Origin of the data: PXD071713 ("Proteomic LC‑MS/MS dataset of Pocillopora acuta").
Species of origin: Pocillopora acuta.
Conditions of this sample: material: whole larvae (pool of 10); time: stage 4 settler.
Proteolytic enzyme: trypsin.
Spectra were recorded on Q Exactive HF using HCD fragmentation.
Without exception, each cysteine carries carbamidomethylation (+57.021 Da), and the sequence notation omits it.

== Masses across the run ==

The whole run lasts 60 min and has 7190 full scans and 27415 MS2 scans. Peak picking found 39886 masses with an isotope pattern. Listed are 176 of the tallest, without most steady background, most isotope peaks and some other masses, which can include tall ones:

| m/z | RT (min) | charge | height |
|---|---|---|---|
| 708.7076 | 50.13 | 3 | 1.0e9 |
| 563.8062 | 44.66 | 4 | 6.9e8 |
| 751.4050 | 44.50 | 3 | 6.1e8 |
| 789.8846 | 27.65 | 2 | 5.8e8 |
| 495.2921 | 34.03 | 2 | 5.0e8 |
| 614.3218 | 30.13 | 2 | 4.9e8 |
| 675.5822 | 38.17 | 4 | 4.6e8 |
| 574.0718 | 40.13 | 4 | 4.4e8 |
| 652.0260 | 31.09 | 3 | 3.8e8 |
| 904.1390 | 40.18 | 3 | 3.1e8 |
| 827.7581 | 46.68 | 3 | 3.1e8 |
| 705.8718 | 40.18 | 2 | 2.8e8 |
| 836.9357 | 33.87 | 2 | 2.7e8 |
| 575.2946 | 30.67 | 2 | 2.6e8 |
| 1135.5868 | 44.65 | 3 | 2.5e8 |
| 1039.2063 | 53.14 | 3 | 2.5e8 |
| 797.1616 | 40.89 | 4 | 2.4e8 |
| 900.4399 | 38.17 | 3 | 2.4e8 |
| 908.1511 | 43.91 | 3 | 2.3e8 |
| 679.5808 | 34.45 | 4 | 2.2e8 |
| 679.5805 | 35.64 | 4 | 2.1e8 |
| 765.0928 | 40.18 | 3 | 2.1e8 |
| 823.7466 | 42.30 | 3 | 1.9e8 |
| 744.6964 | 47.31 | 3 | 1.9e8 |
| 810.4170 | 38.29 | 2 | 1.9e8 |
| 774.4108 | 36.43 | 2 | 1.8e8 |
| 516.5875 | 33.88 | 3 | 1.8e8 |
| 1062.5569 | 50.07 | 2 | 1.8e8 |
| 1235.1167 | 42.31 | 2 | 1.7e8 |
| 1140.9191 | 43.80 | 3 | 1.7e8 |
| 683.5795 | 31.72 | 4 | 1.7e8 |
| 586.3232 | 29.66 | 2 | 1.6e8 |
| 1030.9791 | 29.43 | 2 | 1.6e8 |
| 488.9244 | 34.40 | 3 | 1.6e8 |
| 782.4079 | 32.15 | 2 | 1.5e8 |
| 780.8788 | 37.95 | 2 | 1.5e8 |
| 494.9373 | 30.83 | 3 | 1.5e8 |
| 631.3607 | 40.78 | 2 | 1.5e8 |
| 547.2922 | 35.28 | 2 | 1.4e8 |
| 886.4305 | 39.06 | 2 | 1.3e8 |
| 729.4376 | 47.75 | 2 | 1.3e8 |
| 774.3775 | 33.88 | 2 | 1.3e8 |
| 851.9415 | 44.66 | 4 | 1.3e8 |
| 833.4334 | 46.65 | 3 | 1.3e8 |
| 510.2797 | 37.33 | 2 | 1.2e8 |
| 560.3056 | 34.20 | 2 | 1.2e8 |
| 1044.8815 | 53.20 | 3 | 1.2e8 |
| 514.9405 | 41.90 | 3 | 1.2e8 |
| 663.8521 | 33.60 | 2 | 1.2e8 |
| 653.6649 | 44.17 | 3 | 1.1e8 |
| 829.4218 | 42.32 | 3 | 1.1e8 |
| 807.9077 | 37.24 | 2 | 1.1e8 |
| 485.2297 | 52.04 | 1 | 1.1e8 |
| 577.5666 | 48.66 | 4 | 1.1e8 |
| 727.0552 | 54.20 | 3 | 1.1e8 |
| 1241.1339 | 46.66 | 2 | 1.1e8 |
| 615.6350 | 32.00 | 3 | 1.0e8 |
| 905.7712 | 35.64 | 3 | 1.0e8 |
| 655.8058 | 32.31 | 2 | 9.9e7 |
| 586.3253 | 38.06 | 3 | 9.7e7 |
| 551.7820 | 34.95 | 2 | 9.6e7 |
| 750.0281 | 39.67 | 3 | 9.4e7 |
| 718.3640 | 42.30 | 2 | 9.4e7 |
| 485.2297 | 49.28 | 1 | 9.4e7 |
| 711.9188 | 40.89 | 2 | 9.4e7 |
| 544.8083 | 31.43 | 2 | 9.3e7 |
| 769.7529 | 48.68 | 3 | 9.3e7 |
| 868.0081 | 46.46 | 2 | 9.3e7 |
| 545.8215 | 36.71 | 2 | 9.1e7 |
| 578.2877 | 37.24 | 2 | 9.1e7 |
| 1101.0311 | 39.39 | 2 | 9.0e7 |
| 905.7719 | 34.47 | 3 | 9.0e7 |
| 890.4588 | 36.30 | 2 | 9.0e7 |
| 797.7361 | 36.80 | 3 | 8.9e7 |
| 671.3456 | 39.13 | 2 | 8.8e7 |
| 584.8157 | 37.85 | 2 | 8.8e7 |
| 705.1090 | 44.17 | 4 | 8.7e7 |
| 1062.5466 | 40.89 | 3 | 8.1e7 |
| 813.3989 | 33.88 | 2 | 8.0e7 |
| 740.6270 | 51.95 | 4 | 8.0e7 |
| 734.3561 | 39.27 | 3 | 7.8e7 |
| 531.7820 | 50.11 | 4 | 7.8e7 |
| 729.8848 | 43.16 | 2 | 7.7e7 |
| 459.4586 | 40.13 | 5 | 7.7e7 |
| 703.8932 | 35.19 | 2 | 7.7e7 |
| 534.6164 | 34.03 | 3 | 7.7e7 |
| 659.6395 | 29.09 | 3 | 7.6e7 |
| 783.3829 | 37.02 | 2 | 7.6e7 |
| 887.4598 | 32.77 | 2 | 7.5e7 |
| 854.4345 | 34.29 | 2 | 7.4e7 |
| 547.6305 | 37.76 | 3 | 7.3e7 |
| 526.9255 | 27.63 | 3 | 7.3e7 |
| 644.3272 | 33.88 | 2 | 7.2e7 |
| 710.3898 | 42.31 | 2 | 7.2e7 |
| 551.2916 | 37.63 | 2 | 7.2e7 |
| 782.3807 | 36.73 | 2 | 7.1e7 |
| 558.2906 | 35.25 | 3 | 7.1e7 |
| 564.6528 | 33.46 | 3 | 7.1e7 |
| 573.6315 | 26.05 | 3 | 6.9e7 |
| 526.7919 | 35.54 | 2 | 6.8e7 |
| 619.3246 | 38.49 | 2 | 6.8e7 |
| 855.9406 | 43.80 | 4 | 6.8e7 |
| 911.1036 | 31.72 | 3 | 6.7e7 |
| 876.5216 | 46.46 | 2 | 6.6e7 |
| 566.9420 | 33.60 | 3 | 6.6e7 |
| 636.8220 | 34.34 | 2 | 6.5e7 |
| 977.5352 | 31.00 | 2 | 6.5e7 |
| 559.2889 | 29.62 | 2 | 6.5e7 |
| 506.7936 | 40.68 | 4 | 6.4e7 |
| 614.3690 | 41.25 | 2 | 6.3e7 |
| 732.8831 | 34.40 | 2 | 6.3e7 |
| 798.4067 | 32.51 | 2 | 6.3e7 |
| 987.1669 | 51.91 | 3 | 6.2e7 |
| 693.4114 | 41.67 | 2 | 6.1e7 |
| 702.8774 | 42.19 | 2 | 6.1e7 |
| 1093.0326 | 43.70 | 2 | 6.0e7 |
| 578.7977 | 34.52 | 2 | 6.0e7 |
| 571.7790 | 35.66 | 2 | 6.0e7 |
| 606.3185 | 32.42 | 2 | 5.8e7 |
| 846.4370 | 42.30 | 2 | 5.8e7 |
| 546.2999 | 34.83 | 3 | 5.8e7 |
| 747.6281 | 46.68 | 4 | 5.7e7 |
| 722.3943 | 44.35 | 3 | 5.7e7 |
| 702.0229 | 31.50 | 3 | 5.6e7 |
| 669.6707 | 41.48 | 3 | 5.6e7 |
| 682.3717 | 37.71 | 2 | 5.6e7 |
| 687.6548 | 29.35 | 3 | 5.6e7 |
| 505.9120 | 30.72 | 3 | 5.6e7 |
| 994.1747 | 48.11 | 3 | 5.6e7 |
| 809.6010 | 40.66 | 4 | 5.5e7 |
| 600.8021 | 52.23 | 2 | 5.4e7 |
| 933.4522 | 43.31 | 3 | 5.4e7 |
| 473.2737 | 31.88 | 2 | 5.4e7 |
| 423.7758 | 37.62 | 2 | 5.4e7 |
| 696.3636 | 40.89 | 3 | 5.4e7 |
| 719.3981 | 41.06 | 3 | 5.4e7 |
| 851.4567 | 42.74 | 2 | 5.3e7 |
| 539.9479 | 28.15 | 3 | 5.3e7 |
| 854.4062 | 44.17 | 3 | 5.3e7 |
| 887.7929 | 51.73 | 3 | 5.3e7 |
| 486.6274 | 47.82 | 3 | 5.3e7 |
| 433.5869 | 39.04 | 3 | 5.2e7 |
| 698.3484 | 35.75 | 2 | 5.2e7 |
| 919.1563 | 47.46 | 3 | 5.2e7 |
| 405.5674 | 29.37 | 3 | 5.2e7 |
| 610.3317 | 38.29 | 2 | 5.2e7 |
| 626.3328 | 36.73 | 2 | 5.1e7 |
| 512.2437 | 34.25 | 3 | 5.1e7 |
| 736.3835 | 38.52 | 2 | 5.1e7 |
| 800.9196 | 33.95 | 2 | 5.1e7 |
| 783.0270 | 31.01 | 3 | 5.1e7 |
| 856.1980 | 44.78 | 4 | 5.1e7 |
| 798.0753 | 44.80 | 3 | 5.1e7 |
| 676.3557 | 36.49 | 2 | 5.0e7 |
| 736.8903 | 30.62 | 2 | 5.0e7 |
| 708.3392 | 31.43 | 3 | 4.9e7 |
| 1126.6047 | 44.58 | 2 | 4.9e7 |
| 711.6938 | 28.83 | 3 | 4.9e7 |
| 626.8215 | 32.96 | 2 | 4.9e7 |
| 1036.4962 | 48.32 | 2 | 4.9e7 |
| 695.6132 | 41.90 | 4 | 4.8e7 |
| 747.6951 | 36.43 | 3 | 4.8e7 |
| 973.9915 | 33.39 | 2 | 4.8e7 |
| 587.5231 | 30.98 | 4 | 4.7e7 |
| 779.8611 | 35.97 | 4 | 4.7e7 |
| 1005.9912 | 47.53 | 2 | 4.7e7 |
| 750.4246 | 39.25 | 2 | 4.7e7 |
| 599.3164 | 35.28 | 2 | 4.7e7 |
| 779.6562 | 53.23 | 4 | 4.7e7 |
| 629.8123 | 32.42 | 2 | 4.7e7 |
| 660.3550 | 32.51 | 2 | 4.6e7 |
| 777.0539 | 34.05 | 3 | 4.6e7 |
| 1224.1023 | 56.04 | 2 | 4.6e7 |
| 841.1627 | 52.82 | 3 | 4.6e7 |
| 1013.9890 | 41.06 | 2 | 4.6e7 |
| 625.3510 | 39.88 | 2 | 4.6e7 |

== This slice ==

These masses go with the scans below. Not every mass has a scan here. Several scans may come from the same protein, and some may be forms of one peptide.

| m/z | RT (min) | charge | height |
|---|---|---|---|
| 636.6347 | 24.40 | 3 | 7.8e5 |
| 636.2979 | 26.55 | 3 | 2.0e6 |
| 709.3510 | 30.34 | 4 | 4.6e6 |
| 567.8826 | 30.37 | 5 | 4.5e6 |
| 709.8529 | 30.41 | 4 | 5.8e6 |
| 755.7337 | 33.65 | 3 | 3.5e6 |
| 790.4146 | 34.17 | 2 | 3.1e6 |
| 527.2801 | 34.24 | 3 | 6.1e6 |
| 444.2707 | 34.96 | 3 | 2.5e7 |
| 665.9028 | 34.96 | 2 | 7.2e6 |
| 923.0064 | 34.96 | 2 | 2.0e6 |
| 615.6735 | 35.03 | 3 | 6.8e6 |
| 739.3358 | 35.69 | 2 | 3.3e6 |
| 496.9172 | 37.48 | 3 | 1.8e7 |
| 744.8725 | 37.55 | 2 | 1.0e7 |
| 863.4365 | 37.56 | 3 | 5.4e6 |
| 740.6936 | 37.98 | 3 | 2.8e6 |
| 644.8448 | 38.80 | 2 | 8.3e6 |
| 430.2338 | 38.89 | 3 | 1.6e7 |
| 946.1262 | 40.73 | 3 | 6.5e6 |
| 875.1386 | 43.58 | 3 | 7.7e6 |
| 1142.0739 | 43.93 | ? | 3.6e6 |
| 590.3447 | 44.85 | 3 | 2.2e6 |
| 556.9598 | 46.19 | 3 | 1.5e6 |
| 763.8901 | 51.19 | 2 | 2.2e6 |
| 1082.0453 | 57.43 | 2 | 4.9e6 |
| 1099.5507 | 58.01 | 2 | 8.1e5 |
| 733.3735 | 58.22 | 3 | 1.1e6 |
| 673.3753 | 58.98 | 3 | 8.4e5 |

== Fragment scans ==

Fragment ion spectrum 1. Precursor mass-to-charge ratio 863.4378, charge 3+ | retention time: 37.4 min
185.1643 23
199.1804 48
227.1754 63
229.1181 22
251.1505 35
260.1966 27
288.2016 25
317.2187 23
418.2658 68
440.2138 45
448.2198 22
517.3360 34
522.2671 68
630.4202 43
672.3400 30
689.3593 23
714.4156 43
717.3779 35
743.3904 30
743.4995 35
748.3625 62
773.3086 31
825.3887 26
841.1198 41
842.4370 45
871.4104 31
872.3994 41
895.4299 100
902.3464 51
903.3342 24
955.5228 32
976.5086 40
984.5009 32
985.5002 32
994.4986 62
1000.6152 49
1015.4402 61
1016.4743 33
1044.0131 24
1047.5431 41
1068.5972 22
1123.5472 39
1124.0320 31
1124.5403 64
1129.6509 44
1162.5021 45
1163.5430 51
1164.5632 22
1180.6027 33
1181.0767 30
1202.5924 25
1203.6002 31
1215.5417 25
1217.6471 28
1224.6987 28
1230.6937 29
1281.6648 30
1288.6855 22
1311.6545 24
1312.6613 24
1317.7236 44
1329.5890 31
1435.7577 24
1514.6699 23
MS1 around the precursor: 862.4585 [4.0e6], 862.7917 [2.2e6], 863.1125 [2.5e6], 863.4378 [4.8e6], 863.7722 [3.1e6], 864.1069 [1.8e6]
Ranking:
- LLICGSGNGAHAFAGIASSLQGTEVR picked at isotope +2 (prob. 60%)
- LLICGSGN(+0.98)GAHAFAGIASSLQGTEVR picked at isotope +1 (prob. 30%)
Source protein: Opine dehydrogenase domain-containing protein (pdam_00022163, A0A3M6UWH6, Pocillopora damicornis)
Assignments, taking the likeliest candidate:
199.1804  a2
227.1754  b2
689.3593  y6
976.5086  y9
1044.0131  y22^2
1047.5431  y10
1124.0320  y23^2
1124.5403  y23^2 M+1
1217.6471  y12
1288.6855  y13
1435.7577  y14

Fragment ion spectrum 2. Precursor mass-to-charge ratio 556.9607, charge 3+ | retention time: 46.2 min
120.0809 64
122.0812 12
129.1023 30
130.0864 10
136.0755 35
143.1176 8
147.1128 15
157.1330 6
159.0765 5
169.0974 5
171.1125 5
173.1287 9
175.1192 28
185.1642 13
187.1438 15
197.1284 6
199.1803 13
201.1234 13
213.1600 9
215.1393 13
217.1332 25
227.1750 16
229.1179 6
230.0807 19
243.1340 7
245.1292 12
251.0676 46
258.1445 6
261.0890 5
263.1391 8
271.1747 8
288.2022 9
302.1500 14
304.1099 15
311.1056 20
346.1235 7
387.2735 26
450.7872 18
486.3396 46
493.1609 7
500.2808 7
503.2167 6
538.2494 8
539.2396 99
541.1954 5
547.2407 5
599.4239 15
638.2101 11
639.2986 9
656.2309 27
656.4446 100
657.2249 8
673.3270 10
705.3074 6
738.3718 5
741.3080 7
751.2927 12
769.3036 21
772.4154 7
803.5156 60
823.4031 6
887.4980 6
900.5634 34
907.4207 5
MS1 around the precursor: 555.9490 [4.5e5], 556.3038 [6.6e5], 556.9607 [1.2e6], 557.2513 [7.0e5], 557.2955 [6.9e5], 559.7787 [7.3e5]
Ranking:
- YM(+15.99)TEDIPFGLVVIR (prob. 99%)
Source protein: Opine dehydrogenase domain-containing protein (pdam_00022163, A0A3M6UWH6, Pocillopora damicornis)
Assignments:
120.0809  Imm-F
136.0755  Imm-Y
143.1176  int GL-28
171.1125  int GL
175.1192  y1
185.1642  int LV-28
201.1234  int DI-28
213.1600  int LV
217.1332  int PF-28
229.1179  int DI
245.1292  int PF
271.1747  y2-17
288.2022  y2
302.1500  int PFG
311.1056  b2
346.1235  int TED
387.2735  y3
450.7872  y8^2
486.3396  y4
493.1609  int M(+15.99)TED
541.1954  b4
599.4239  y5
638.2101  b5-18
656.2309  b5
656.4446  y6
705.3074  b6-64
741.3080  a6
751.2927  b6-18
769.3036  b6
803.5156  y7
900.5634  y8

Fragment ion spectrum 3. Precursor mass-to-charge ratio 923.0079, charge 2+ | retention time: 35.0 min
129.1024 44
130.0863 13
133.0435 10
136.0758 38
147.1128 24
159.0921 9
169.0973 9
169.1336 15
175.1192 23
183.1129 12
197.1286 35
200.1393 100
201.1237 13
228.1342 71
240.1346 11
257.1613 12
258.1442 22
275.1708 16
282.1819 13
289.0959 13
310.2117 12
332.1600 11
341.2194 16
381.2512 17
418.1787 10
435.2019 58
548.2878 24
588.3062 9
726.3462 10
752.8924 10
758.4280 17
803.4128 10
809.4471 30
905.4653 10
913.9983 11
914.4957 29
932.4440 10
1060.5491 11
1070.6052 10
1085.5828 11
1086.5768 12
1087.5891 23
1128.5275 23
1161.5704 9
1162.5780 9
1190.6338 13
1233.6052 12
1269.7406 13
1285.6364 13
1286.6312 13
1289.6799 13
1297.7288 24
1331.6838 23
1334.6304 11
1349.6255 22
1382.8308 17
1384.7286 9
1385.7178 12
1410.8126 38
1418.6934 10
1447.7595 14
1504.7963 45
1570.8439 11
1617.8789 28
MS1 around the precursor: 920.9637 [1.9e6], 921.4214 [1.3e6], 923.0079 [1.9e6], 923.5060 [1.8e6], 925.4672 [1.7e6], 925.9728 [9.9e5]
Ranking:
- NILGGTVFREPIICQK (prob. 99%)
Source protein: Isocitrate dehydrogenase [NADP] (pdam_00014030, A0A3M6TUZ8, Pocillopora damicornis)
Assignments:
129.1024  y1-18
130.0863  y1-17
133.0435  Imm-C(cam)
147.1128  y1
183.1129  int TV-18
200.1393  a2
201.1237  int TV
228.1342  b2
257.1613  y2-18
258.1442  y2-17
275.1708  y2
289.0959  int CQ
341.2194  b3
418.1787  y3-17
435.2019  y3
548.2878  y4
752.8924  y13^2
758.4280  y6
809.4471  y14^2
913.9983  parent-18^2
914.4957  parent-17^2
1087.5891  b10
1190.6338  y9
1297.7288  b12
1410.8126  b13
1447.7595  y12
1504.7963  y13
1570.8439  b14
1617.8789  y14

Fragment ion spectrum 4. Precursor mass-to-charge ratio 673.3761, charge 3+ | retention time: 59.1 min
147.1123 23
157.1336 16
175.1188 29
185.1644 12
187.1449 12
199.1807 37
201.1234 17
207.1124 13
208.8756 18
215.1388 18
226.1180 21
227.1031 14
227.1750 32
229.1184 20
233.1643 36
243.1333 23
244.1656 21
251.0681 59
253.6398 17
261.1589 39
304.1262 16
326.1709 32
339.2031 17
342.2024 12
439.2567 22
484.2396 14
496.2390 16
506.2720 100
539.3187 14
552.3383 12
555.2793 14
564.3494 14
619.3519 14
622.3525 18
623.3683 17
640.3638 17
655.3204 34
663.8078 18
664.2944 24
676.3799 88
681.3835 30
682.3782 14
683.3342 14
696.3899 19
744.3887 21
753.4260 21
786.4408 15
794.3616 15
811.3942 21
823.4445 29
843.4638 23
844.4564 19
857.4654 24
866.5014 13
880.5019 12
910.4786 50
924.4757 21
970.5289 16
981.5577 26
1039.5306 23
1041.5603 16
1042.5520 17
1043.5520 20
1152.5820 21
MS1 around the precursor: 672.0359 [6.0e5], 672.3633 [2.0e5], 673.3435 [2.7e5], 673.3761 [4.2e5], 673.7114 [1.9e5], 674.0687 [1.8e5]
Ranking:
- PQLTVTILDLLQQASSYK (prob. 99%)
Source protein: Ribosomal protein eL8/eL30/eS12/Gadd45 domain-containing protein (PMEA_00026379, A0AAU9VUF8, Pocillopora meandrina)
Assignments:
147.1123  y1
226.1180  b2
339.2031  b3
484.2396  y4
539.3187  b5
555.2793  y5
622.3525  b6-18
640.3638  b6
683.3342  y6
794.3616  y7-17
811.3942  y7
924.4757  y8
981.5577  b9
1152.5820  y10

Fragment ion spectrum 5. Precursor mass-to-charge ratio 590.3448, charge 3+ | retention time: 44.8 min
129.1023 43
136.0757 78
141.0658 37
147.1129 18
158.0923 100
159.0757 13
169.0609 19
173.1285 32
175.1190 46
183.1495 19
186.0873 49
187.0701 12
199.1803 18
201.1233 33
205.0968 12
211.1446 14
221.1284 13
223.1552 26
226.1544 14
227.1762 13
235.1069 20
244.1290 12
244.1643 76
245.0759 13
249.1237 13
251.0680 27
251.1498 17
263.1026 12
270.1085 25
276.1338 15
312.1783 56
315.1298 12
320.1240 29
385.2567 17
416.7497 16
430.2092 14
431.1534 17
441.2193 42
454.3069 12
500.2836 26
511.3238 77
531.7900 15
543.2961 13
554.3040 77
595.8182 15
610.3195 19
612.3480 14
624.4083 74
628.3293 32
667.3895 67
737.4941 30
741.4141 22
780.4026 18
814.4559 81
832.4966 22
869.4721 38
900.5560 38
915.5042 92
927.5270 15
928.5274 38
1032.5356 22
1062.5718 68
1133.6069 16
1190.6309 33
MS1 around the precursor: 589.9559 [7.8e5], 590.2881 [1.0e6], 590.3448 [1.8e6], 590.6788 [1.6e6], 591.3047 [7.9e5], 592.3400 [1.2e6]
Ranking:
- KDPVSTLQYLLGPLPK (prob. 99%)
Source protein: Opine dehydrogenase domain-containing protein (pdam_00022163, A0A3M6UWH6, Pocillopora damicornis)
Assignments:
129.1023  y1-18
136.0757  Imm-Y
147.1129  y1
226.1544  y2-18
244.1290  b2
244.1643  y2
454.3069  y4
511.3238  y5
610.3195  b6-18
624.4083  y6
628.3293  b6
737.4941  y7
741.4141  b7
869.4721  b8
900.5560  y8
1032.5356  b9
Probable co-eluting peptide: NAEDFGAFTFLLEHR (3+, m/z 589.62): y1 175.1190, b2 186.0873, y2 312.1783, b3 315.1298, y3 441.2193, y4 554.3040, y5 667.3895, y6 814.4559, y7 915.5042, y8 1062.5718, y9 1133.6069, y10 1190.6309

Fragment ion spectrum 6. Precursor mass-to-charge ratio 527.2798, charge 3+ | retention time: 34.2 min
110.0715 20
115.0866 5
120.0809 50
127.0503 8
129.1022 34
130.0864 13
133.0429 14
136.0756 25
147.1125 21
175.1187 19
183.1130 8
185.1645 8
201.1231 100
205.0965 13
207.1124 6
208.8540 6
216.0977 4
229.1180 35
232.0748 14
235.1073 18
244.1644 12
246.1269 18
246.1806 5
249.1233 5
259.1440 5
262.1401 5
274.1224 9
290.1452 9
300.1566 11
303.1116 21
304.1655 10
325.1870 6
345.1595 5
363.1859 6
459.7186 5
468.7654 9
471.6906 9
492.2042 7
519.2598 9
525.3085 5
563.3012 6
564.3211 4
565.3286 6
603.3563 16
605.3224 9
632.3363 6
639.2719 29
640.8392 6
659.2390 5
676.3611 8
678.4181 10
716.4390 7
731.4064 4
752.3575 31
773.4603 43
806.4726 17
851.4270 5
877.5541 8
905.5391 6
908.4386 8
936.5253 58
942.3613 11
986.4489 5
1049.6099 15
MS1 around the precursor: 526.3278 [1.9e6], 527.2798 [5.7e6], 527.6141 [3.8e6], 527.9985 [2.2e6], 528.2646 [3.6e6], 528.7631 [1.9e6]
Ranking:
- DLAACIYGLSNVKR (prob. 99%)
Source protein: Isocitrate dehydrogenase [NADP] (pdam_00014030, A0A3M6TUZ8, Pocillopora damicornis)
Assignments:
133.0429  Imm-C(cam)
136.0756  Imm-Y
175.1187  y1
201.1231  a2
229.1180  b2
232.0748  int AC
246.1269  int CI-28
274.1224  int CI
300.1566  b3
303.1116  int AAC
345.1595  int ACI
468.7654  y8^2
525.3085  y9^2
603.3563  y5
605.3224  y10^2
640.8392  y11^2
676.3611  y12^2
716.4390  y6
773.4603  y7
936.5253  y8
1049.6099  y9

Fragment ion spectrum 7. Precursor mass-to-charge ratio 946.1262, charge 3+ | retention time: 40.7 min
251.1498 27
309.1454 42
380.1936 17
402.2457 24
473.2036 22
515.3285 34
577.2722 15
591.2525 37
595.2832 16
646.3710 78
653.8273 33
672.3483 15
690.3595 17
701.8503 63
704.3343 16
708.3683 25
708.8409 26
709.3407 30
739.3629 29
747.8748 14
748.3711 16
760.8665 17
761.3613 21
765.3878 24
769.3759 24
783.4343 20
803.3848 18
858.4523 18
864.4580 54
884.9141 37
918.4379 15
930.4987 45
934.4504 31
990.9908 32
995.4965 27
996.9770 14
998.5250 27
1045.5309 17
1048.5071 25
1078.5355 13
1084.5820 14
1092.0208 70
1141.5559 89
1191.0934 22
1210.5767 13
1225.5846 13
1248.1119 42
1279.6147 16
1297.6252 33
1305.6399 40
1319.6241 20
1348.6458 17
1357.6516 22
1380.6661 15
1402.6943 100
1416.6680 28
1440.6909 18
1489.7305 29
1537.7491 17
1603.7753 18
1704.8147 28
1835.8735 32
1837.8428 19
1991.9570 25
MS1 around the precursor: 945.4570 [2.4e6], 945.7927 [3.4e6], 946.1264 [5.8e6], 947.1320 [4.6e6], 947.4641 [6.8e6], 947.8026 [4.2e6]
Ranking: unidentified

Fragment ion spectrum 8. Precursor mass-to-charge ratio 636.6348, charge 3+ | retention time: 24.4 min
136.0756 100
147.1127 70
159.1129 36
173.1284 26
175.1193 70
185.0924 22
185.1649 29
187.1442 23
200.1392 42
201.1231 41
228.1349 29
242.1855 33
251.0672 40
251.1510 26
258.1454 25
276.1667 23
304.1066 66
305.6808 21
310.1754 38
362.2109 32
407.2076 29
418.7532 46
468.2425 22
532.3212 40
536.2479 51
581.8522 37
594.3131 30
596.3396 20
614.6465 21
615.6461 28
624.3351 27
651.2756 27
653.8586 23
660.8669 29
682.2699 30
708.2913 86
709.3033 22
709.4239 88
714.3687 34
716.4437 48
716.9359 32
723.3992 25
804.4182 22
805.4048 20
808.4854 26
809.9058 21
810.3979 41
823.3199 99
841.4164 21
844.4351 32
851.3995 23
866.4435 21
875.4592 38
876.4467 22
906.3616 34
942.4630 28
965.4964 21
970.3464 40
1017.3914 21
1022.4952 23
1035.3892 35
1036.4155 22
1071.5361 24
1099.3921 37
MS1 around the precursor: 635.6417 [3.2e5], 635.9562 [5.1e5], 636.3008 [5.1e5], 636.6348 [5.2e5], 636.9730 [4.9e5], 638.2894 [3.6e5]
Ranking:
- IKVDGPVVEM(+15.99)DGDEMTR picked at isotope +1 (prob. 99%)
Source protein: Isocitrate dehydrogenase [NADP] (pdam_00014030, A0A3M6TUZ8, Pocillopora damicornis)
Assignments:
175.1193  y1
242.1855  b2
276.1667  y2
305.6808  b6^2
407.2076  y3
536.2479  y4
651.2756  y5
708.2913  y6
709.4239  b7
808.4854  b8
823.3199  y7
906.3616  y8-64
970.3464  y8
1099.3921  y9

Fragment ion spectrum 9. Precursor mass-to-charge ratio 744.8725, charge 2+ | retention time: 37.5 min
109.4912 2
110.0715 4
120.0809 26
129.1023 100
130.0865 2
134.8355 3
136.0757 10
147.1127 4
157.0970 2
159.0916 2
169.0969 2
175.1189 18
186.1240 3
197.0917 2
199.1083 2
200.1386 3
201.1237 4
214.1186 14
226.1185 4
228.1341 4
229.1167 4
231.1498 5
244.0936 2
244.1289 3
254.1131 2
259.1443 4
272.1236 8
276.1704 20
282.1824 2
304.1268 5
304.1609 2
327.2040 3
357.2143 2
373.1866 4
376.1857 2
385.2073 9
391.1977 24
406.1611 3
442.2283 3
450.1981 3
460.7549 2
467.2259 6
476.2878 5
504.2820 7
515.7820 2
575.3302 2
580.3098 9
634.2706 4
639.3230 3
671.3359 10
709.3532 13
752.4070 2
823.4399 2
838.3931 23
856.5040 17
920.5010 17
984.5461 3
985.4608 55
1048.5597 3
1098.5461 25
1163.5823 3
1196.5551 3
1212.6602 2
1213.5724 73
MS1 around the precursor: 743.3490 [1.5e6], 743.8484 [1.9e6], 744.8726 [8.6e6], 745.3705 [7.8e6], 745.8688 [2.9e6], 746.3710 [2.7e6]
Ranking:
- FKDIFEEIYER (prob. 99%)
Source protein: Isocitrate dehydrogenase [NADP] (pdam_00014030, A0A3M6TUZ8, Pocillopora damicornis)
Assignments:
120.0809  Imm-F
136.0757  Imm-Y
175.1189  y1
201.1237  int DI-28
229.1167  int DI
244.1289  int KD
259.1443  b2-17
276.1704  b2
304.1609  y2
357.2143  int KDI
373.1866  b3-18
376.1857  int DIF
391.1977  b3
406.1611  int FEE
450.1981  y3-17
467.2259  y3
476.2878  a4
504.2820  b4
580.3098  y4
671.3359  y10^2
709.3532  y5
838.3931  y6
985.4608  y7
1098.5461  y8
1196.5551  y9-17
1213.5724  y9

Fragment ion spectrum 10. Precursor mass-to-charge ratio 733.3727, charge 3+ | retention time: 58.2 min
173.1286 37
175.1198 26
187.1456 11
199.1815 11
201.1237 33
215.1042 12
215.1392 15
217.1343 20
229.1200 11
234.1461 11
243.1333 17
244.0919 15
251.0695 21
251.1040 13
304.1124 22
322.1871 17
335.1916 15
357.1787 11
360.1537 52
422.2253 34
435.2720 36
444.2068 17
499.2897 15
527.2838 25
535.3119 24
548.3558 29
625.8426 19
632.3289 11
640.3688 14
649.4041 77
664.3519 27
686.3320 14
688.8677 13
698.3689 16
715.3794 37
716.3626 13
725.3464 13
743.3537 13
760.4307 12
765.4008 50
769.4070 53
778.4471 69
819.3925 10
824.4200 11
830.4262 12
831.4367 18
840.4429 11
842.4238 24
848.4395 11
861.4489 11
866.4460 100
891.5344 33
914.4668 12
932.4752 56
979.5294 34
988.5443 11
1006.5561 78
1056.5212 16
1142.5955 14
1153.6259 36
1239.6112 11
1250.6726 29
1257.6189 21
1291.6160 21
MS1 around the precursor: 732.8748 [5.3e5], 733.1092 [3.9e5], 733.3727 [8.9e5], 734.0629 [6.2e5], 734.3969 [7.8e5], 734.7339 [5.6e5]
Ranking:
- SLQDLEGVVDYLTTEISTSK (prob. 99%)
Source protein: Dynamin N-terminal domain-containing protein (pdam_00003725, A0A3M6UEF4, Pocillopora damicornis)
Assignments:
173.1286  a2
201.1237  b2
234.1461  y2
335.1916  y3
357.1787  int LQD
422.2253  y4
444.2068  b4
535.3119  y5
664.3519  y6
686.3320  b6
725.3464  b7-18
743.3537  b7
765.4008  y7
824.4200  b8-18
842.4238  b8
848.4395  y8-18
866.4460  y8
979.5294  y9
1056.5212  b10
1142.5955  y10
1239.6112  y11-18
1257.6189  y11

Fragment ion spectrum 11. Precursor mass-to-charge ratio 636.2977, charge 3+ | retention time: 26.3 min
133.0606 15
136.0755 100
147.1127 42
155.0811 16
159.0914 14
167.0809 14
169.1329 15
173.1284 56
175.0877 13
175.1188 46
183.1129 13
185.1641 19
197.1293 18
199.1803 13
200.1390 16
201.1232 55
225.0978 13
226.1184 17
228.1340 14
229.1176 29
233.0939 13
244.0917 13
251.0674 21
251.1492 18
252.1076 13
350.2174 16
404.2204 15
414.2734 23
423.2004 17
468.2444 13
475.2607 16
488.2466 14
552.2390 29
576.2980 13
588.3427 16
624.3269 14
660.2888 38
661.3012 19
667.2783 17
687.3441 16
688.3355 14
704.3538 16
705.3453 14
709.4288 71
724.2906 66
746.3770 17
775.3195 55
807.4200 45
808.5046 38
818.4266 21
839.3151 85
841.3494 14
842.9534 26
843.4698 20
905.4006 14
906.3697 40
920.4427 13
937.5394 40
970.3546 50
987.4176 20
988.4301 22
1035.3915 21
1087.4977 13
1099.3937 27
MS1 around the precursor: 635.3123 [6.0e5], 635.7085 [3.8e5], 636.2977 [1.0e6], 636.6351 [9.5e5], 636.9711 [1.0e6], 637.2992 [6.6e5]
Ranking:
- IKVDGPVVEMDGDEM(+15.99)TR (prob. 99%)
Source protein: Isocitrate dehydrogenase [NADP] (pdam_00014030, A0A3M6TUZ8, Pocillopora damicornis)
Assignments:
175.1188  y1
423.2004  y3
488.2466  y4-64
552.2390  y4
660.2888  y6-64
667.2783  y5
709.4288  b7
724.2906  y6
775.3195  y14-17^2
808.5046  b8
839.3151  y7
937.5394  b9
970.3546  y8
1099.3937  y9

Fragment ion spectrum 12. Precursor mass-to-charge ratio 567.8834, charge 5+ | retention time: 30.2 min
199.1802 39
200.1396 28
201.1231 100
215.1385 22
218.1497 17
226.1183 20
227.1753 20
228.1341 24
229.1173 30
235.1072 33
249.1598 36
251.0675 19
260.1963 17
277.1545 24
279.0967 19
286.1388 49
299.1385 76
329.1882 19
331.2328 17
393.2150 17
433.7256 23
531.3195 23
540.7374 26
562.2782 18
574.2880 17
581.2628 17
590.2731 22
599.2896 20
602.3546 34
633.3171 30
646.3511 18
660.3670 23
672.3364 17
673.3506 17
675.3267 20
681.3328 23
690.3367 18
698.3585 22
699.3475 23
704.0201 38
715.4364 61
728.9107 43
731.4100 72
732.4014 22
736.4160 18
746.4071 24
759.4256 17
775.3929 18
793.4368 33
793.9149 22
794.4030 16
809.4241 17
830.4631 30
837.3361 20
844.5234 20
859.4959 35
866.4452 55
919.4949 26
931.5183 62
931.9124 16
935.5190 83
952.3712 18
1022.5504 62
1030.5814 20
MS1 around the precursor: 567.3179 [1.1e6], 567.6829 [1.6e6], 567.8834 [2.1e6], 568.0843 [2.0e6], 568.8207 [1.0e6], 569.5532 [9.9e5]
Ranking:
- YYDLGLPHRDDTDDKVTVEAAEAIK picked at isotope +1 (prob. 90%)
Source protein: Isocitrate dehydrogenase [NADP] (pdam_00014030, A0A3M6TUZ8, Pocillopora damicornis)
Assignments:
260.1963  y2
299.1385  a2
331.2328  y3
531.3195  y5
602.3546  y6
704.0201  y19^3
793.9149  y15-18^2
794.4030  y15-17^2
830.4631  y8
931.5183  y9
1030.5814  y10

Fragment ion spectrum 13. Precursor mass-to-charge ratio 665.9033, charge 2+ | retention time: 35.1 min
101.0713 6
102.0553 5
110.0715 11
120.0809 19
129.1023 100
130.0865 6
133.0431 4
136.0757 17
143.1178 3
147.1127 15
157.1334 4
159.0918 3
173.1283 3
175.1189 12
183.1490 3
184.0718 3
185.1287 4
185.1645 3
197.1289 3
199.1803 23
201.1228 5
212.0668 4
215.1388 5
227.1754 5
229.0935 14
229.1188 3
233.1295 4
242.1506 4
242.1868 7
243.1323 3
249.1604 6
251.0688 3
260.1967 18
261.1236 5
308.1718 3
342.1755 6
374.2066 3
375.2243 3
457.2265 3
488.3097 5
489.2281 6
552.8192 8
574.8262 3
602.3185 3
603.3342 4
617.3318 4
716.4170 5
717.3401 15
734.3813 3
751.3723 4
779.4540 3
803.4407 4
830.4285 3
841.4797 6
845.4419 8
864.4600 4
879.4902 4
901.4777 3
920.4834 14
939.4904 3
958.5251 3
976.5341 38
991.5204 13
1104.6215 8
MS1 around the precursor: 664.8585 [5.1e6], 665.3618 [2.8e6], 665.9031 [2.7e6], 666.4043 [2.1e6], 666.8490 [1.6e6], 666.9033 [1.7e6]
Ranking:
- LIKPYLDLDIK (prob. 99%)
Source protein: Isocitrate dehydrogenase [NADP] (pdam_00014030, A0A3M6TUZ8, Pocillopora damicornis)
Assignments:
129.1023  y1-18
130.0865  y1-17
136.0757  Imm-Y
147.1127  y1
199.1803  a2
227.1754  b2
242.1868  y2-18
260.1967  y2
374.2066  int PYL
375.2243  y3
457.2265  int LDLD
488.3097  y4
552.8192  y9^2
602.3185  int PYLDL
603.3342  y5
716.4170  y6
717.3401  int PYLDLD
879.4902  y7
958.5251  y8-18
976.5341  y8
1104.6215  y9

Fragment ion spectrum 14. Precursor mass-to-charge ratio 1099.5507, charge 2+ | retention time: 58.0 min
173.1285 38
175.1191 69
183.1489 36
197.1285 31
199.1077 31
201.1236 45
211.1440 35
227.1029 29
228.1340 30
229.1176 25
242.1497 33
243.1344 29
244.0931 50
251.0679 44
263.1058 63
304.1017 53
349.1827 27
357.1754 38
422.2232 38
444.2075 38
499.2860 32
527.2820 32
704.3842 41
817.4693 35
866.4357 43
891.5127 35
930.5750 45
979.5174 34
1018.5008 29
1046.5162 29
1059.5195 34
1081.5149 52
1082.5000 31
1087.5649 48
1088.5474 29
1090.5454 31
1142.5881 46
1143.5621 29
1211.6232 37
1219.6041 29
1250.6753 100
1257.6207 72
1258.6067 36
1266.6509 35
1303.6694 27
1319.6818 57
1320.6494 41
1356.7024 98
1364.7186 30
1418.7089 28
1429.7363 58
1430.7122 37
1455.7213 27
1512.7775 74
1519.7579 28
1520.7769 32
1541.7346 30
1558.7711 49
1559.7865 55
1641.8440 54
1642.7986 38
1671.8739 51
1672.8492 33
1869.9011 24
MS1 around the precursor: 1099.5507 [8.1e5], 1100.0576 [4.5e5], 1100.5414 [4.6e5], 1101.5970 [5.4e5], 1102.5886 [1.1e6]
Same neutral mass as scan 10, in a different charge state and at about the same time. Shared peaks include scan 10's b2, b4, y4, y8, y9, y10 and y11.
Ranking:
- SLQDLEGVVDYLTTEISTSK (prob. 90%)
Source protein: Dynamin N-terminal domain-containing protein (pdam_00003725, A0A3M6UEF4, Pocillopora damicornis)
Assignments:
173.1285  a2
201.1236  b2
357.1754  int LQD
422.2232  y4
444.2075  b4
866.4357  y8
979.5174  y9
1090.5454  parent-18^2
1142.5881  y10
1219.6041  b11
1257.6207  y11
1356.7024  y12
1512.7775  y14
1641.8440  y15
1869.9011  y17

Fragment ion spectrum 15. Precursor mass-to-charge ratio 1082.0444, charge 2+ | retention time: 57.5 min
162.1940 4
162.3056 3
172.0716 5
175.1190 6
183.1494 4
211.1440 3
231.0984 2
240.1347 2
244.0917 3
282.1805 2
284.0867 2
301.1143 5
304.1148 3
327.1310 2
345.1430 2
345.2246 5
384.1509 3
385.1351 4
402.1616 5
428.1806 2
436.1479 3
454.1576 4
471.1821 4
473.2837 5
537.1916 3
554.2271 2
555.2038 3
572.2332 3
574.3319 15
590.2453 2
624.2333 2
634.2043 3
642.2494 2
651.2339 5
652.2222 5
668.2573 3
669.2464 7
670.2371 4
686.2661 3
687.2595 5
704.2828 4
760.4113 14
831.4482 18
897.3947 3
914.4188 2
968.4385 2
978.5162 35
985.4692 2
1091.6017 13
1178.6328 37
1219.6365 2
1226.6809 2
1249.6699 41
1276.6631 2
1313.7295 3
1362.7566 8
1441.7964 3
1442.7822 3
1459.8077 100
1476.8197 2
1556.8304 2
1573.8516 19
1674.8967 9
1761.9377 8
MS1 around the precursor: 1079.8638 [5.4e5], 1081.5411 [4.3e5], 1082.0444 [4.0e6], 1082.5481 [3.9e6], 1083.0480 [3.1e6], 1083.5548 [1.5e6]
Ranking:
- GNETSTNPIASIFAWTQGLR (prob. 99%)
Source protein: Isocitrate dehydrogenase [NADP] (pdam_00014030, A0A3M6TUZ8, Pocillopora damicornis)
Assignments:
172.0716  b2
175.1190  y1
183.1494  int PI-28
211.1440  int PI
231.0984  int ET
244.0917  int NE
282.1805  int PIA
284.0867  b3-17
301.1143  b3
327.1310  int NET-18
345.1430  int NET
345.2246  y3
384.1509  b4-18
385.1351  b4-17
402.1616  b4
471.1821  b5-18
473.2837  y4
572.2332  b6-18
574.3319  y5
590.2453  b6
687.2595  b7-17
704.2828  b7
760.4113  y6
831.4482  y7
897.3947  b9-17
914.4188  b9
968.4385  b10-17
978.5162  y8
1091.6017  y9
1178.6328  y10
1249.6699  y11
1362.7566  y12
1441.7964  y13-18
1442.7822  y13-17
1459.8077  y13
1556.8304  y14-17
1573.8516  y14
1674.8967  y15
1761.9377  y16

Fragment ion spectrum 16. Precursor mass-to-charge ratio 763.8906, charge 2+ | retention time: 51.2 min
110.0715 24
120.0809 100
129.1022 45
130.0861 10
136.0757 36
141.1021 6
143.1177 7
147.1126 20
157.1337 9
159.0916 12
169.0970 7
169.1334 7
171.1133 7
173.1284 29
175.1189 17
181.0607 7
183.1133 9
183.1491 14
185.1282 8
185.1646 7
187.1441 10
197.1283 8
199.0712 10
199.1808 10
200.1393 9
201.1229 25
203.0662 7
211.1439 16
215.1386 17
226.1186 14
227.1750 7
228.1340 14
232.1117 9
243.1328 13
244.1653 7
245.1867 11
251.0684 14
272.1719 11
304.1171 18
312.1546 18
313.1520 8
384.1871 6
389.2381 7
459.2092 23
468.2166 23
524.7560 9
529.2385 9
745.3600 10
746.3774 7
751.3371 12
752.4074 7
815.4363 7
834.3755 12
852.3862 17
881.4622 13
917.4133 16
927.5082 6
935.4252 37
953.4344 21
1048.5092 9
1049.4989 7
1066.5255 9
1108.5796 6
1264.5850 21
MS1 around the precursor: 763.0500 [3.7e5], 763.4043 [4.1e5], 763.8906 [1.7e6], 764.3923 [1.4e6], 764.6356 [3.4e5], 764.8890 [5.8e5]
Ranking:
- APQSYGFTTIESIL (prob. 99%)
Source protein: Opine dehydrogenase domain-containing protein (pdam_00022163, A0A3M6UWH6, Pocillopora damicornis)
Assignments:
120.0809  Imm-F
136.0757  Imm-Y
141.1021  a2
169.0970  b2
227.1750  y2-18
245.1867  y2
313.1520  int PQS
384.1871  b4
529.2385  b5-18
751.3371  b7
834.3755  b8-18
852.3862  b8
935.4252  b9-18
953.4344  b9
1048.5092  b10-18
1049.4989  b10-17
1066.5255  b10
1264.5850  b12-18

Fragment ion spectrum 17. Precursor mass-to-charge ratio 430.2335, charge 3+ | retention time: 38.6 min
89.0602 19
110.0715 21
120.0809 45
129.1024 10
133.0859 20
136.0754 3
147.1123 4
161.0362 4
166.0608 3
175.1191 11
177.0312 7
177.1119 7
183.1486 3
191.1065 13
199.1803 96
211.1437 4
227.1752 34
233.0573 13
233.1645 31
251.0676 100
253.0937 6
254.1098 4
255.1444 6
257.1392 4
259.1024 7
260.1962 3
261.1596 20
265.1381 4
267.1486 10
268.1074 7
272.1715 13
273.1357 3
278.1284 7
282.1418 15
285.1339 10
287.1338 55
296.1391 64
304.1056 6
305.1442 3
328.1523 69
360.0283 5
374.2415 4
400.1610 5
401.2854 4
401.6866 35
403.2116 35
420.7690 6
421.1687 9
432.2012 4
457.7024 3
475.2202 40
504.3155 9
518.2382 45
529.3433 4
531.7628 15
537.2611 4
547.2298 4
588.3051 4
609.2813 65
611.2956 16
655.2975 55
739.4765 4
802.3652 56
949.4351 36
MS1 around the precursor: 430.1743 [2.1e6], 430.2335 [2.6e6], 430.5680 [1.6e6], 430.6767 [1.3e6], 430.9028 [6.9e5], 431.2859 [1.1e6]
Ranking:
- LLIFFHDMPR (prob. 99%)
Source protein: L-dopachrome isomerase (pdam_00014195, A0A3M6V526, Pocillopora damicornis)
Assignments:
110.0715  Imm-H
120.0809  Imm-F
175.1191  y1
199.1803  a2
227.1752  b2
233.1645  int IF-28
253.0937  int HD
255.1444  y2-17
257.1392  int FH-28
261.1596  int IF
272.1715  y2
285.1339  int FH
328.1523  y5^2
374.2415  int LIF
400.1610  int FHD
401.6866  y6^2
403.2116  y3
432.2012  int FFH
475.2202  y7^2
518.2382  y4
531.7628  y8^2
547.2298  int FFHD
588.3051  y9^2
655.2975  y5
802.3652  y6
949.4351  y7

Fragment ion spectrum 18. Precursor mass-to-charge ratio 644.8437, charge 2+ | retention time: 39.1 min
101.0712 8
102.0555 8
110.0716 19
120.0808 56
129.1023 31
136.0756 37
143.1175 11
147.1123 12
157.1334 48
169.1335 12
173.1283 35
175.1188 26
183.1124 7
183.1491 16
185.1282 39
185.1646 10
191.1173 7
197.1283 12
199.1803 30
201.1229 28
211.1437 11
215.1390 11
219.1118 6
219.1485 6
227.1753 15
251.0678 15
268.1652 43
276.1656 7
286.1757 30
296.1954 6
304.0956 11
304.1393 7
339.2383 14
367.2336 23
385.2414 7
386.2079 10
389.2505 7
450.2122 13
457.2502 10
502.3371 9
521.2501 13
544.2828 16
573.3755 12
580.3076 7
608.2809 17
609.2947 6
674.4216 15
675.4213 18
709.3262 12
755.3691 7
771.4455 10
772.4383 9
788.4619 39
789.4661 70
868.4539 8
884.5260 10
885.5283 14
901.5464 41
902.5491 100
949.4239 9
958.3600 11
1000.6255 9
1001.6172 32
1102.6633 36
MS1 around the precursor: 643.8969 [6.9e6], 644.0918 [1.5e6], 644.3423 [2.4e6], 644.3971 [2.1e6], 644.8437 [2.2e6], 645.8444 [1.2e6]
The same neutral mass as scan 17, in a different charge state and at about the same time. Recurring here: scan 17's b2, y1 and y7.
Ranking:
- LLIFFHDMPR (prob. 50%)
- none of these (prob. 50%)
Source protein: L-dopachrome isomerase (pdam_00014195, A0A3M6V526, Pocillopora damicornis), if the peptide is right
Assignments:
110.0716  Imm-H
120.0808  Imm-F
175.1188  y1
199.1803  a2
227.1753  b2
771.4455  b6
949.4239  y7
Probable co-eluting peptide: ALTVLNTALLTR (2+, m/z 643.40): b2 185.1282, y2 276.1656, b3 286.1757, b4 385.2414, y3 389.2505, y4 502.3371, y5 573.3755, y6 674.4216, y7 788.4619, y8 901.5464

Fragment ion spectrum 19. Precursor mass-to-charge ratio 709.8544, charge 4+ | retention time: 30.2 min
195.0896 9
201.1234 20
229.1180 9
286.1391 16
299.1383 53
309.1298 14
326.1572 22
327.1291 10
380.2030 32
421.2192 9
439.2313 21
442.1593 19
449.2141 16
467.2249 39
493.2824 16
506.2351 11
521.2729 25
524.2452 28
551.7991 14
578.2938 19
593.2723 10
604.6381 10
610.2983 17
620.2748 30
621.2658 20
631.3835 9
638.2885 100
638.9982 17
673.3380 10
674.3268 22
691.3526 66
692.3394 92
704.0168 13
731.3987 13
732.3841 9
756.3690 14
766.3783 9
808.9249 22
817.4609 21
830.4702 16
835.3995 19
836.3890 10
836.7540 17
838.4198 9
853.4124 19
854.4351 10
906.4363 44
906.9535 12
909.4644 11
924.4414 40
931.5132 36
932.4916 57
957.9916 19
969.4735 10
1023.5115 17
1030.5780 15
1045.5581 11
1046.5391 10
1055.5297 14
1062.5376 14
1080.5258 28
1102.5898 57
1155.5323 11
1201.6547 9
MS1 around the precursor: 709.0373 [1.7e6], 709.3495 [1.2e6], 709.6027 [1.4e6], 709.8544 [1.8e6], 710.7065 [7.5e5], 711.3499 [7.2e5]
Ranking:
- YYDLGLPHRDDTDDKVTVEAAEAIK picked at isotope +2 (prob. 90%)
Source protein: Isocitrate dehydrogenase [NADP] (pdam_00014030, A0A3M6TUZ8, Pocillopora damicornis)
Assignments:
299.1383  a2
327.1291  b2
442.1593  b3
449.2141  b11^3
704.0168  y19^3
731.3987  y7
830.4702  y8
835.3995  b22^3
836.7540  y23^3
931.5132  y9
1030.5780  y10
1046.5391  y19-18^2
1055.5297  y19^2

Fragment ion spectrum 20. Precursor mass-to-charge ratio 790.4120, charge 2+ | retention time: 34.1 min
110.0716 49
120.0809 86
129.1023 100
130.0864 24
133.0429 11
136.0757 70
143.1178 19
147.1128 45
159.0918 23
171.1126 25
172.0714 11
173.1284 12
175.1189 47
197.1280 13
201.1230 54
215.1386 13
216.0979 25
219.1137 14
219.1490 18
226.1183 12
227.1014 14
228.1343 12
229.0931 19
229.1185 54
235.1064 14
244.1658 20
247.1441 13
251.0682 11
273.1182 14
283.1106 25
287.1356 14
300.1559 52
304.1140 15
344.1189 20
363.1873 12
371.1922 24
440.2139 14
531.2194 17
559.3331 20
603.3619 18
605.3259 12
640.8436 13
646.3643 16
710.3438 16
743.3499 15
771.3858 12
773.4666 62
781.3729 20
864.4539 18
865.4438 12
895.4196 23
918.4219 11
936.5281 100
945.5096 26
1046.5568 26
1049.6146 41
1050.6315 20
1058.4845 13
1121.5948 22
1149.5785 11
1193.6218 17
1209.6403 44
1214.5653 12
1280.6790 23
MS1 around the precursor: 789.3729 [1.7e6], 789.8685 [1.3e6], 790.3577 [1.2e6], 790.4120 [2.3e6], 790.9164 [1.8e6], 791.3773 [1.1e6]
The same neutral mass as scan 6, in a different charge state and at about the same time. The peaks in common include that scan's b3, y1, y5, y7, y8, y9, y10^2 and y11^2.
Ranking:
- DLAACIYGLSNVKR (prob. 90%)
Source protein: Isocitrate dehydrogenase [NADP] (pdam_00014030, A0A3M6TUZ8, Pocillopora damicornis)
Assignments:
133.0429  Imm-C(cam)
136.0757  Imm-Y
175.1189  y1
201.1230  a2
229.1185  b2
300.1559  b3
371.1922  b4
531.2194  b5
603.3619  y5
605.3259  y10^2
640.8436  y11^2
773.4666  y7
936.5281  y8
1049.6146  y9
1209.6403  y10
1280.6790  y11

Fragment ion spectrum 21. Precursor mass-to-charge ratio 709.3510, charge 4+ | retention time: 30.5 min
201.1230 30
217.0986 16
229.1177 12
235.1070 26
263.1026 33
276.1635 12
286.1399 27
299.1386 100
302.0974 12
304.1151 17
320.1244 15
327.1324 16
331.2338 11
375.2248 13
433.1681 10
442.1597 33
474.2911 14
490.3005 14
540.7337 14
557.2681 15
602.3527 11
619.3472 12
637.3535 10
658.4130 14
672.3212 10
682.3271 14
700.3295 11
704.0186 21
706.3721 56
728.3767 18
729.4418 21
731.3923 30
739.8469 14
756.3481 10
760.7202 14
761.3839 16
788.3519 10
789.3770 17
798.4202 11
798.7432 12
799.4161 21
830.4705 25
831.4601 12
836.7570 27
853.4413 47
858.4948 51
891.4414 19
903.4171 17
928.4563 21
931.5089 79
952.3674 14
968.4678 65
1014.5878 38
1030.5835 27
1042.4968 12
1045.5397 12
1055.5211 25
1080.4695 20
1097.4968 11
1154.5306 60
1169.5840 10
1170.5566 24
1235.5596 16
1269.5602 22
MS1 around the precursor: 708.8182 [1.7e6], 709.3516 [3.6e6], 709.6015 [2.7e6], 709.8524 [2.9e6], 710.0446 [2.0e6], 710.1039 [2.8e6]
Ranking:
- YYDLGLPHRDDTDDKVTVEAAEAIK (prob. 90%)
Source protein: Isocitrate dehydrogenase [NADP] (pdam_00014030, A0A3M6TUZ8, Pocillopora damicornis)
Assignments:
286.1399  int DLG
299.1386  a2
327.1324  b2
331.2338  y3
442.1597  b3
602.3527  y6
637.3535  y12^2
704.0186  y19^3
731.3923  y7
760.7202  y21^3
798.4202  y22^3
830.4705  y8
836.7570  y23^3
931.5089  y9
1030.5835  y10
1055.5211  y19^2

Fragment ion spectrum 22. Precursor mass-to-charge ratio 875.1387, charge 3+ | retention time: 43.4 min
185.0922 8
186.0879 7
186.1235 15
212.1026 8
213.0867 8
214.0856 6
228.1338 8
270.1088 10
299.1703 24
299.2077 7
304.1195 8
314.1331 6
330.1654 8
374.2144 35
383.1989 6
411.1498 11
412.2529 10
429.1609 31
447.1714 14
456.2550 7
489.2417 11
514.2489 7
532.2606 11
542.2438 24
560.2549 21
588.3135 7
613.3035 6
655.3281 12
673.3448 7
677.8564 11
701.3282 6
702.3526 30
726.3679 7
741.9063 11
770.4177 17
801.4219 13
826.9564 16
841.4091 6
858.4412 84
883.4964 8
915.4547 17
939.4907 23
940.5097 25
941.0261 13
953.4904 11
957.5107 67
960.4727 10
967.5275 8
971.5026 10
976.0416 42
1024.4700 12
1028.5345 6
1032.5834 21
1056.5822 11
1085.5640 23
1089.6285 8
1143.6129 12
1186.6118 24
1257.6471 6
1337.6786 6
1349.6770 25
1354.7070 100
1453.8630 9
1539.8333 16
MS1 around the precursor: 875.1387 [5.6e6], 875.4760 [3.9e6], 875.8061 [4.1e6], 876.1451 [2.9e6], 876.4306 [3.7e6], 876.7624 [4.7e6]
Ranking:
- ETTDLIANLLGKPNSVVGVNVDAGAR (prob. 99%)
Source protein: L-dopachrome isomerase (pdam_00014195, A0A3M6V526, Pocillopora damicornis)
Assignments:
186.0879  int AN
186.1235  int GK
212.1026  int PN
213.0867  b2-18
228.1338  int NL
299.1703  int IAN
299.2077  int LGK
314.1331  b3-18
330.1654  int TDL
374.2144  y4
412.2529  int LIAN
429.1609  b4-18
447.1714  b4
489.2417  y5
532.2606  a5
542.2438  b5-18
560.2549  b5
588.3135  y6
655.3281  b6-18
673.3448  b6
677.8564  y14^2
702.3526  y7
726.3679  b7-18
741.9063  y15^2
770.4177  y16^2
801.4219  y8
826.9564  y17^2
858.4412  y9
883.4964  b17^2
939.4907  y10-18
940.5097  y19^2
953.4904  b9-18
957.5107  y10
967.5275  y20-17^2
971.5026  b9
976.0416  y20^2
1032.5834  y21^2
1056.5822  y11
1143.6129  y12
1257.6471  y13
1337.6786  y14-17
1354.7070  y14
1539.8333  y16

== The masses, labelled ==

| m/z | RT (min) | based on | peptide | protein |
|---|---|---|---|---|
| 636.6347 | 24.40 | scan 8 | IKVDGPVVEM(+15.99)DGDEMTR picked at isotope +1 | Isocitrate dehydrogenase [NADP] (A0A3M6TUZ8) |
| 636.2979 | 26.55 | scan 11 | IKVDGPVVEMDGDEM(+15.99)TR | Isocitrate dehydrogenase [NADP] (A0A3M6TUZ8) |
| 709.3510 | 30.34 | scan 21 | YYDLGLPHRDDTDDKVTVEAAEAIK | Isocitrate dehydrogenase [NADP] (A0A3M6TUZ8) |
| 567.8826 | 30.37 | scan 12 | YYDLGLPHRDDTDDKVTVEAAEAIK picked at isotope +1 | Isocitrate dehydrogenase [NADP] (A0A3M6TUZ8) |
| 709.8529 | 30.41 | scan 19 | YYDLGLPHRDDTDDKVTVEAAEAIK picked at isotope +2 | Isocitrate dehydrogenase [NADP] (A0A3M6TUZ8) |
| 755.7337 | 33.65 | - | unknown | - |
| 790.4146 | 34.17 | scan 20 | DLAACIYGLSNVKR | Isocitrate dehydrogenase [NADP] (A0A3M6TUZ8) |
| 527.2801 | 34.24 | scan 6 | DLAACIYGLSNVKR | Isocitrate dehydrogenase [NADP] (A0A3M6TUZ8) |
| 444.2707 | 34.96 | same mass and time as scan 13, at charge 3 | LIKPYLDLDIK | Isocitrate dehydrogenase [NADP] (A0A3M6TUZ8) |
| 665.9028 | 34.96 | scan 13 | LIKPYLDLDIK | Isocitrate dehydrogenase [NADP] (A0A3M6TUZ8) |
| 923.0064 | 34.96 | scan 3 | NILGGTVFREPIICQK | Isocitrate dehydrogenase [NADP] (A0A3M6TUZ8) |
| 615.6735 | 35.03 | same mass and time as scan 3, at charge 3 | NILGGTVFREPIICQK | Isocitrate dehydrogenase [NADP] (A0A3M6TUZ8) |
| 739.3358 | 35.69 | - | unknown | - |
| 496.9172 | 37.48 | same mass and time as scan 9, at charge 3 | FKDIFEEIYER | Isocitrate dehydrogenase [NADP] (A0A3M6TUZ8) |
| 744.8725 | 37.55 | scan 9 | FKDIFEEIYER | Isocitrate dehydrogenase [NADP] (A0A3M6TUZ8) |
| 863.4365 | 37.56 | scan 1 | LLICGSGNGAHAFAGIASSLQGTEVR picked at isotope +2 (uncertain) | Opine dehydrogenase domain-containing protein (A0A3M6UWH6) |
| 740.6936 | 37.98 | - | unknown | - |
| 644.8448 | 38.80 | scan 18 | LLIFFHDMPR (uncertain) | L-dopachrome isomerase (A0A3M6V526), if the peptide is right |
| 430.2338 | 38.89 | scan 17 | LLIFFHDMPR | L-dopachrome isomerase (A0A3M6V526) |
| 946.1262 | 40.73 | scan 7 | unknown | - |
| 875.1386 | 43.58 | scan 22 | ETTDLIANLLGKPNSVVGVNVDAGAR | L-dopachrome isomerase (A0A3M6V526) |
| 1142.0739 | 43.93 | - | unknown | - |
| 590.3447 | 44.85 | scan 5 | KDPVSTLQYLLGPLPK | Opine dehydrogenase domain-containing protein (A0A3M6UWH6) |
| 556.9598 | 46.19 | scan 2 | YM(+15.99)TEDIPFGLVVIR | Opine dehydrogenase domain-containing protein (A0A3M6UWH6) |
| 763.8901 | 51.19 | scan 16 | APQSYGFTTIESIL | Opine dehydrogenase domain-containing protein (A0A3M6UWH6) |
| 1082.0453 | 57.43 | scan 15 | GNETSTNPIASIFAWTQGLR | Isocitrate dehydrogenase [NADP] (A0A3M6TUZ8) |
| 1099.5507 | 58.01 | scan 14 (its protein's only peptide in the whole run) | SLQDLEGVVDYLTTEISTSK | Dynamin N-terminal domain-containing protein (A0A3M6UEF4) (rests on one peptide) |
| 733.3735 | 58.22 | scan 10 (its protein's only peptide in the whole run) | SLQDLEGVVDYLTTEISTSK | Dynamin N-terminal domain-containing protein (A0A3M6UEF4) (rests on one peptide) |
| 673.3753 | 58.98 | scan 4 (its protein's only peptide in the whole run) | PQLTVTILDLLQQASSYK | Ribosomal protein eL8/eL30/eS12/Gadd45 domain-containing protein (A0AAU9VUF8) (rests on one peptide) |

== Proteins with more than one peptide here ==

- Scans 1, 2, 5 and 16: 4 peptides of Opine dehydrogenase domain-containing protein (pdam_00022163, A0A3M6UWH6, Pocillopora damicornis). These scans cover residues 8-33, 183-198, 331-344 and 388-401 of its 401 residues.
- Scans 3, 6, 8, 9, 11, 12, 13, 15, 19, 20 and 21: 7 peptides of Isocitrate dehydrogenase [NADP] (pdam_00014030, A0A3M6TUZ8, Pocillopora damicornis). These scans cover residues 45-61, 71-106, 142-157, 264-274, 315-334 and 368-381 of its 406 residues.
- Scans 17 and 22: 2 peptides of L-dopachrome isomerase (pdam_00014195, A0A3M6V526, Pocillopora damicornis). These scans cover residues 20-45 and 93-102 of its 114 residues. Scan 18 may belong here too.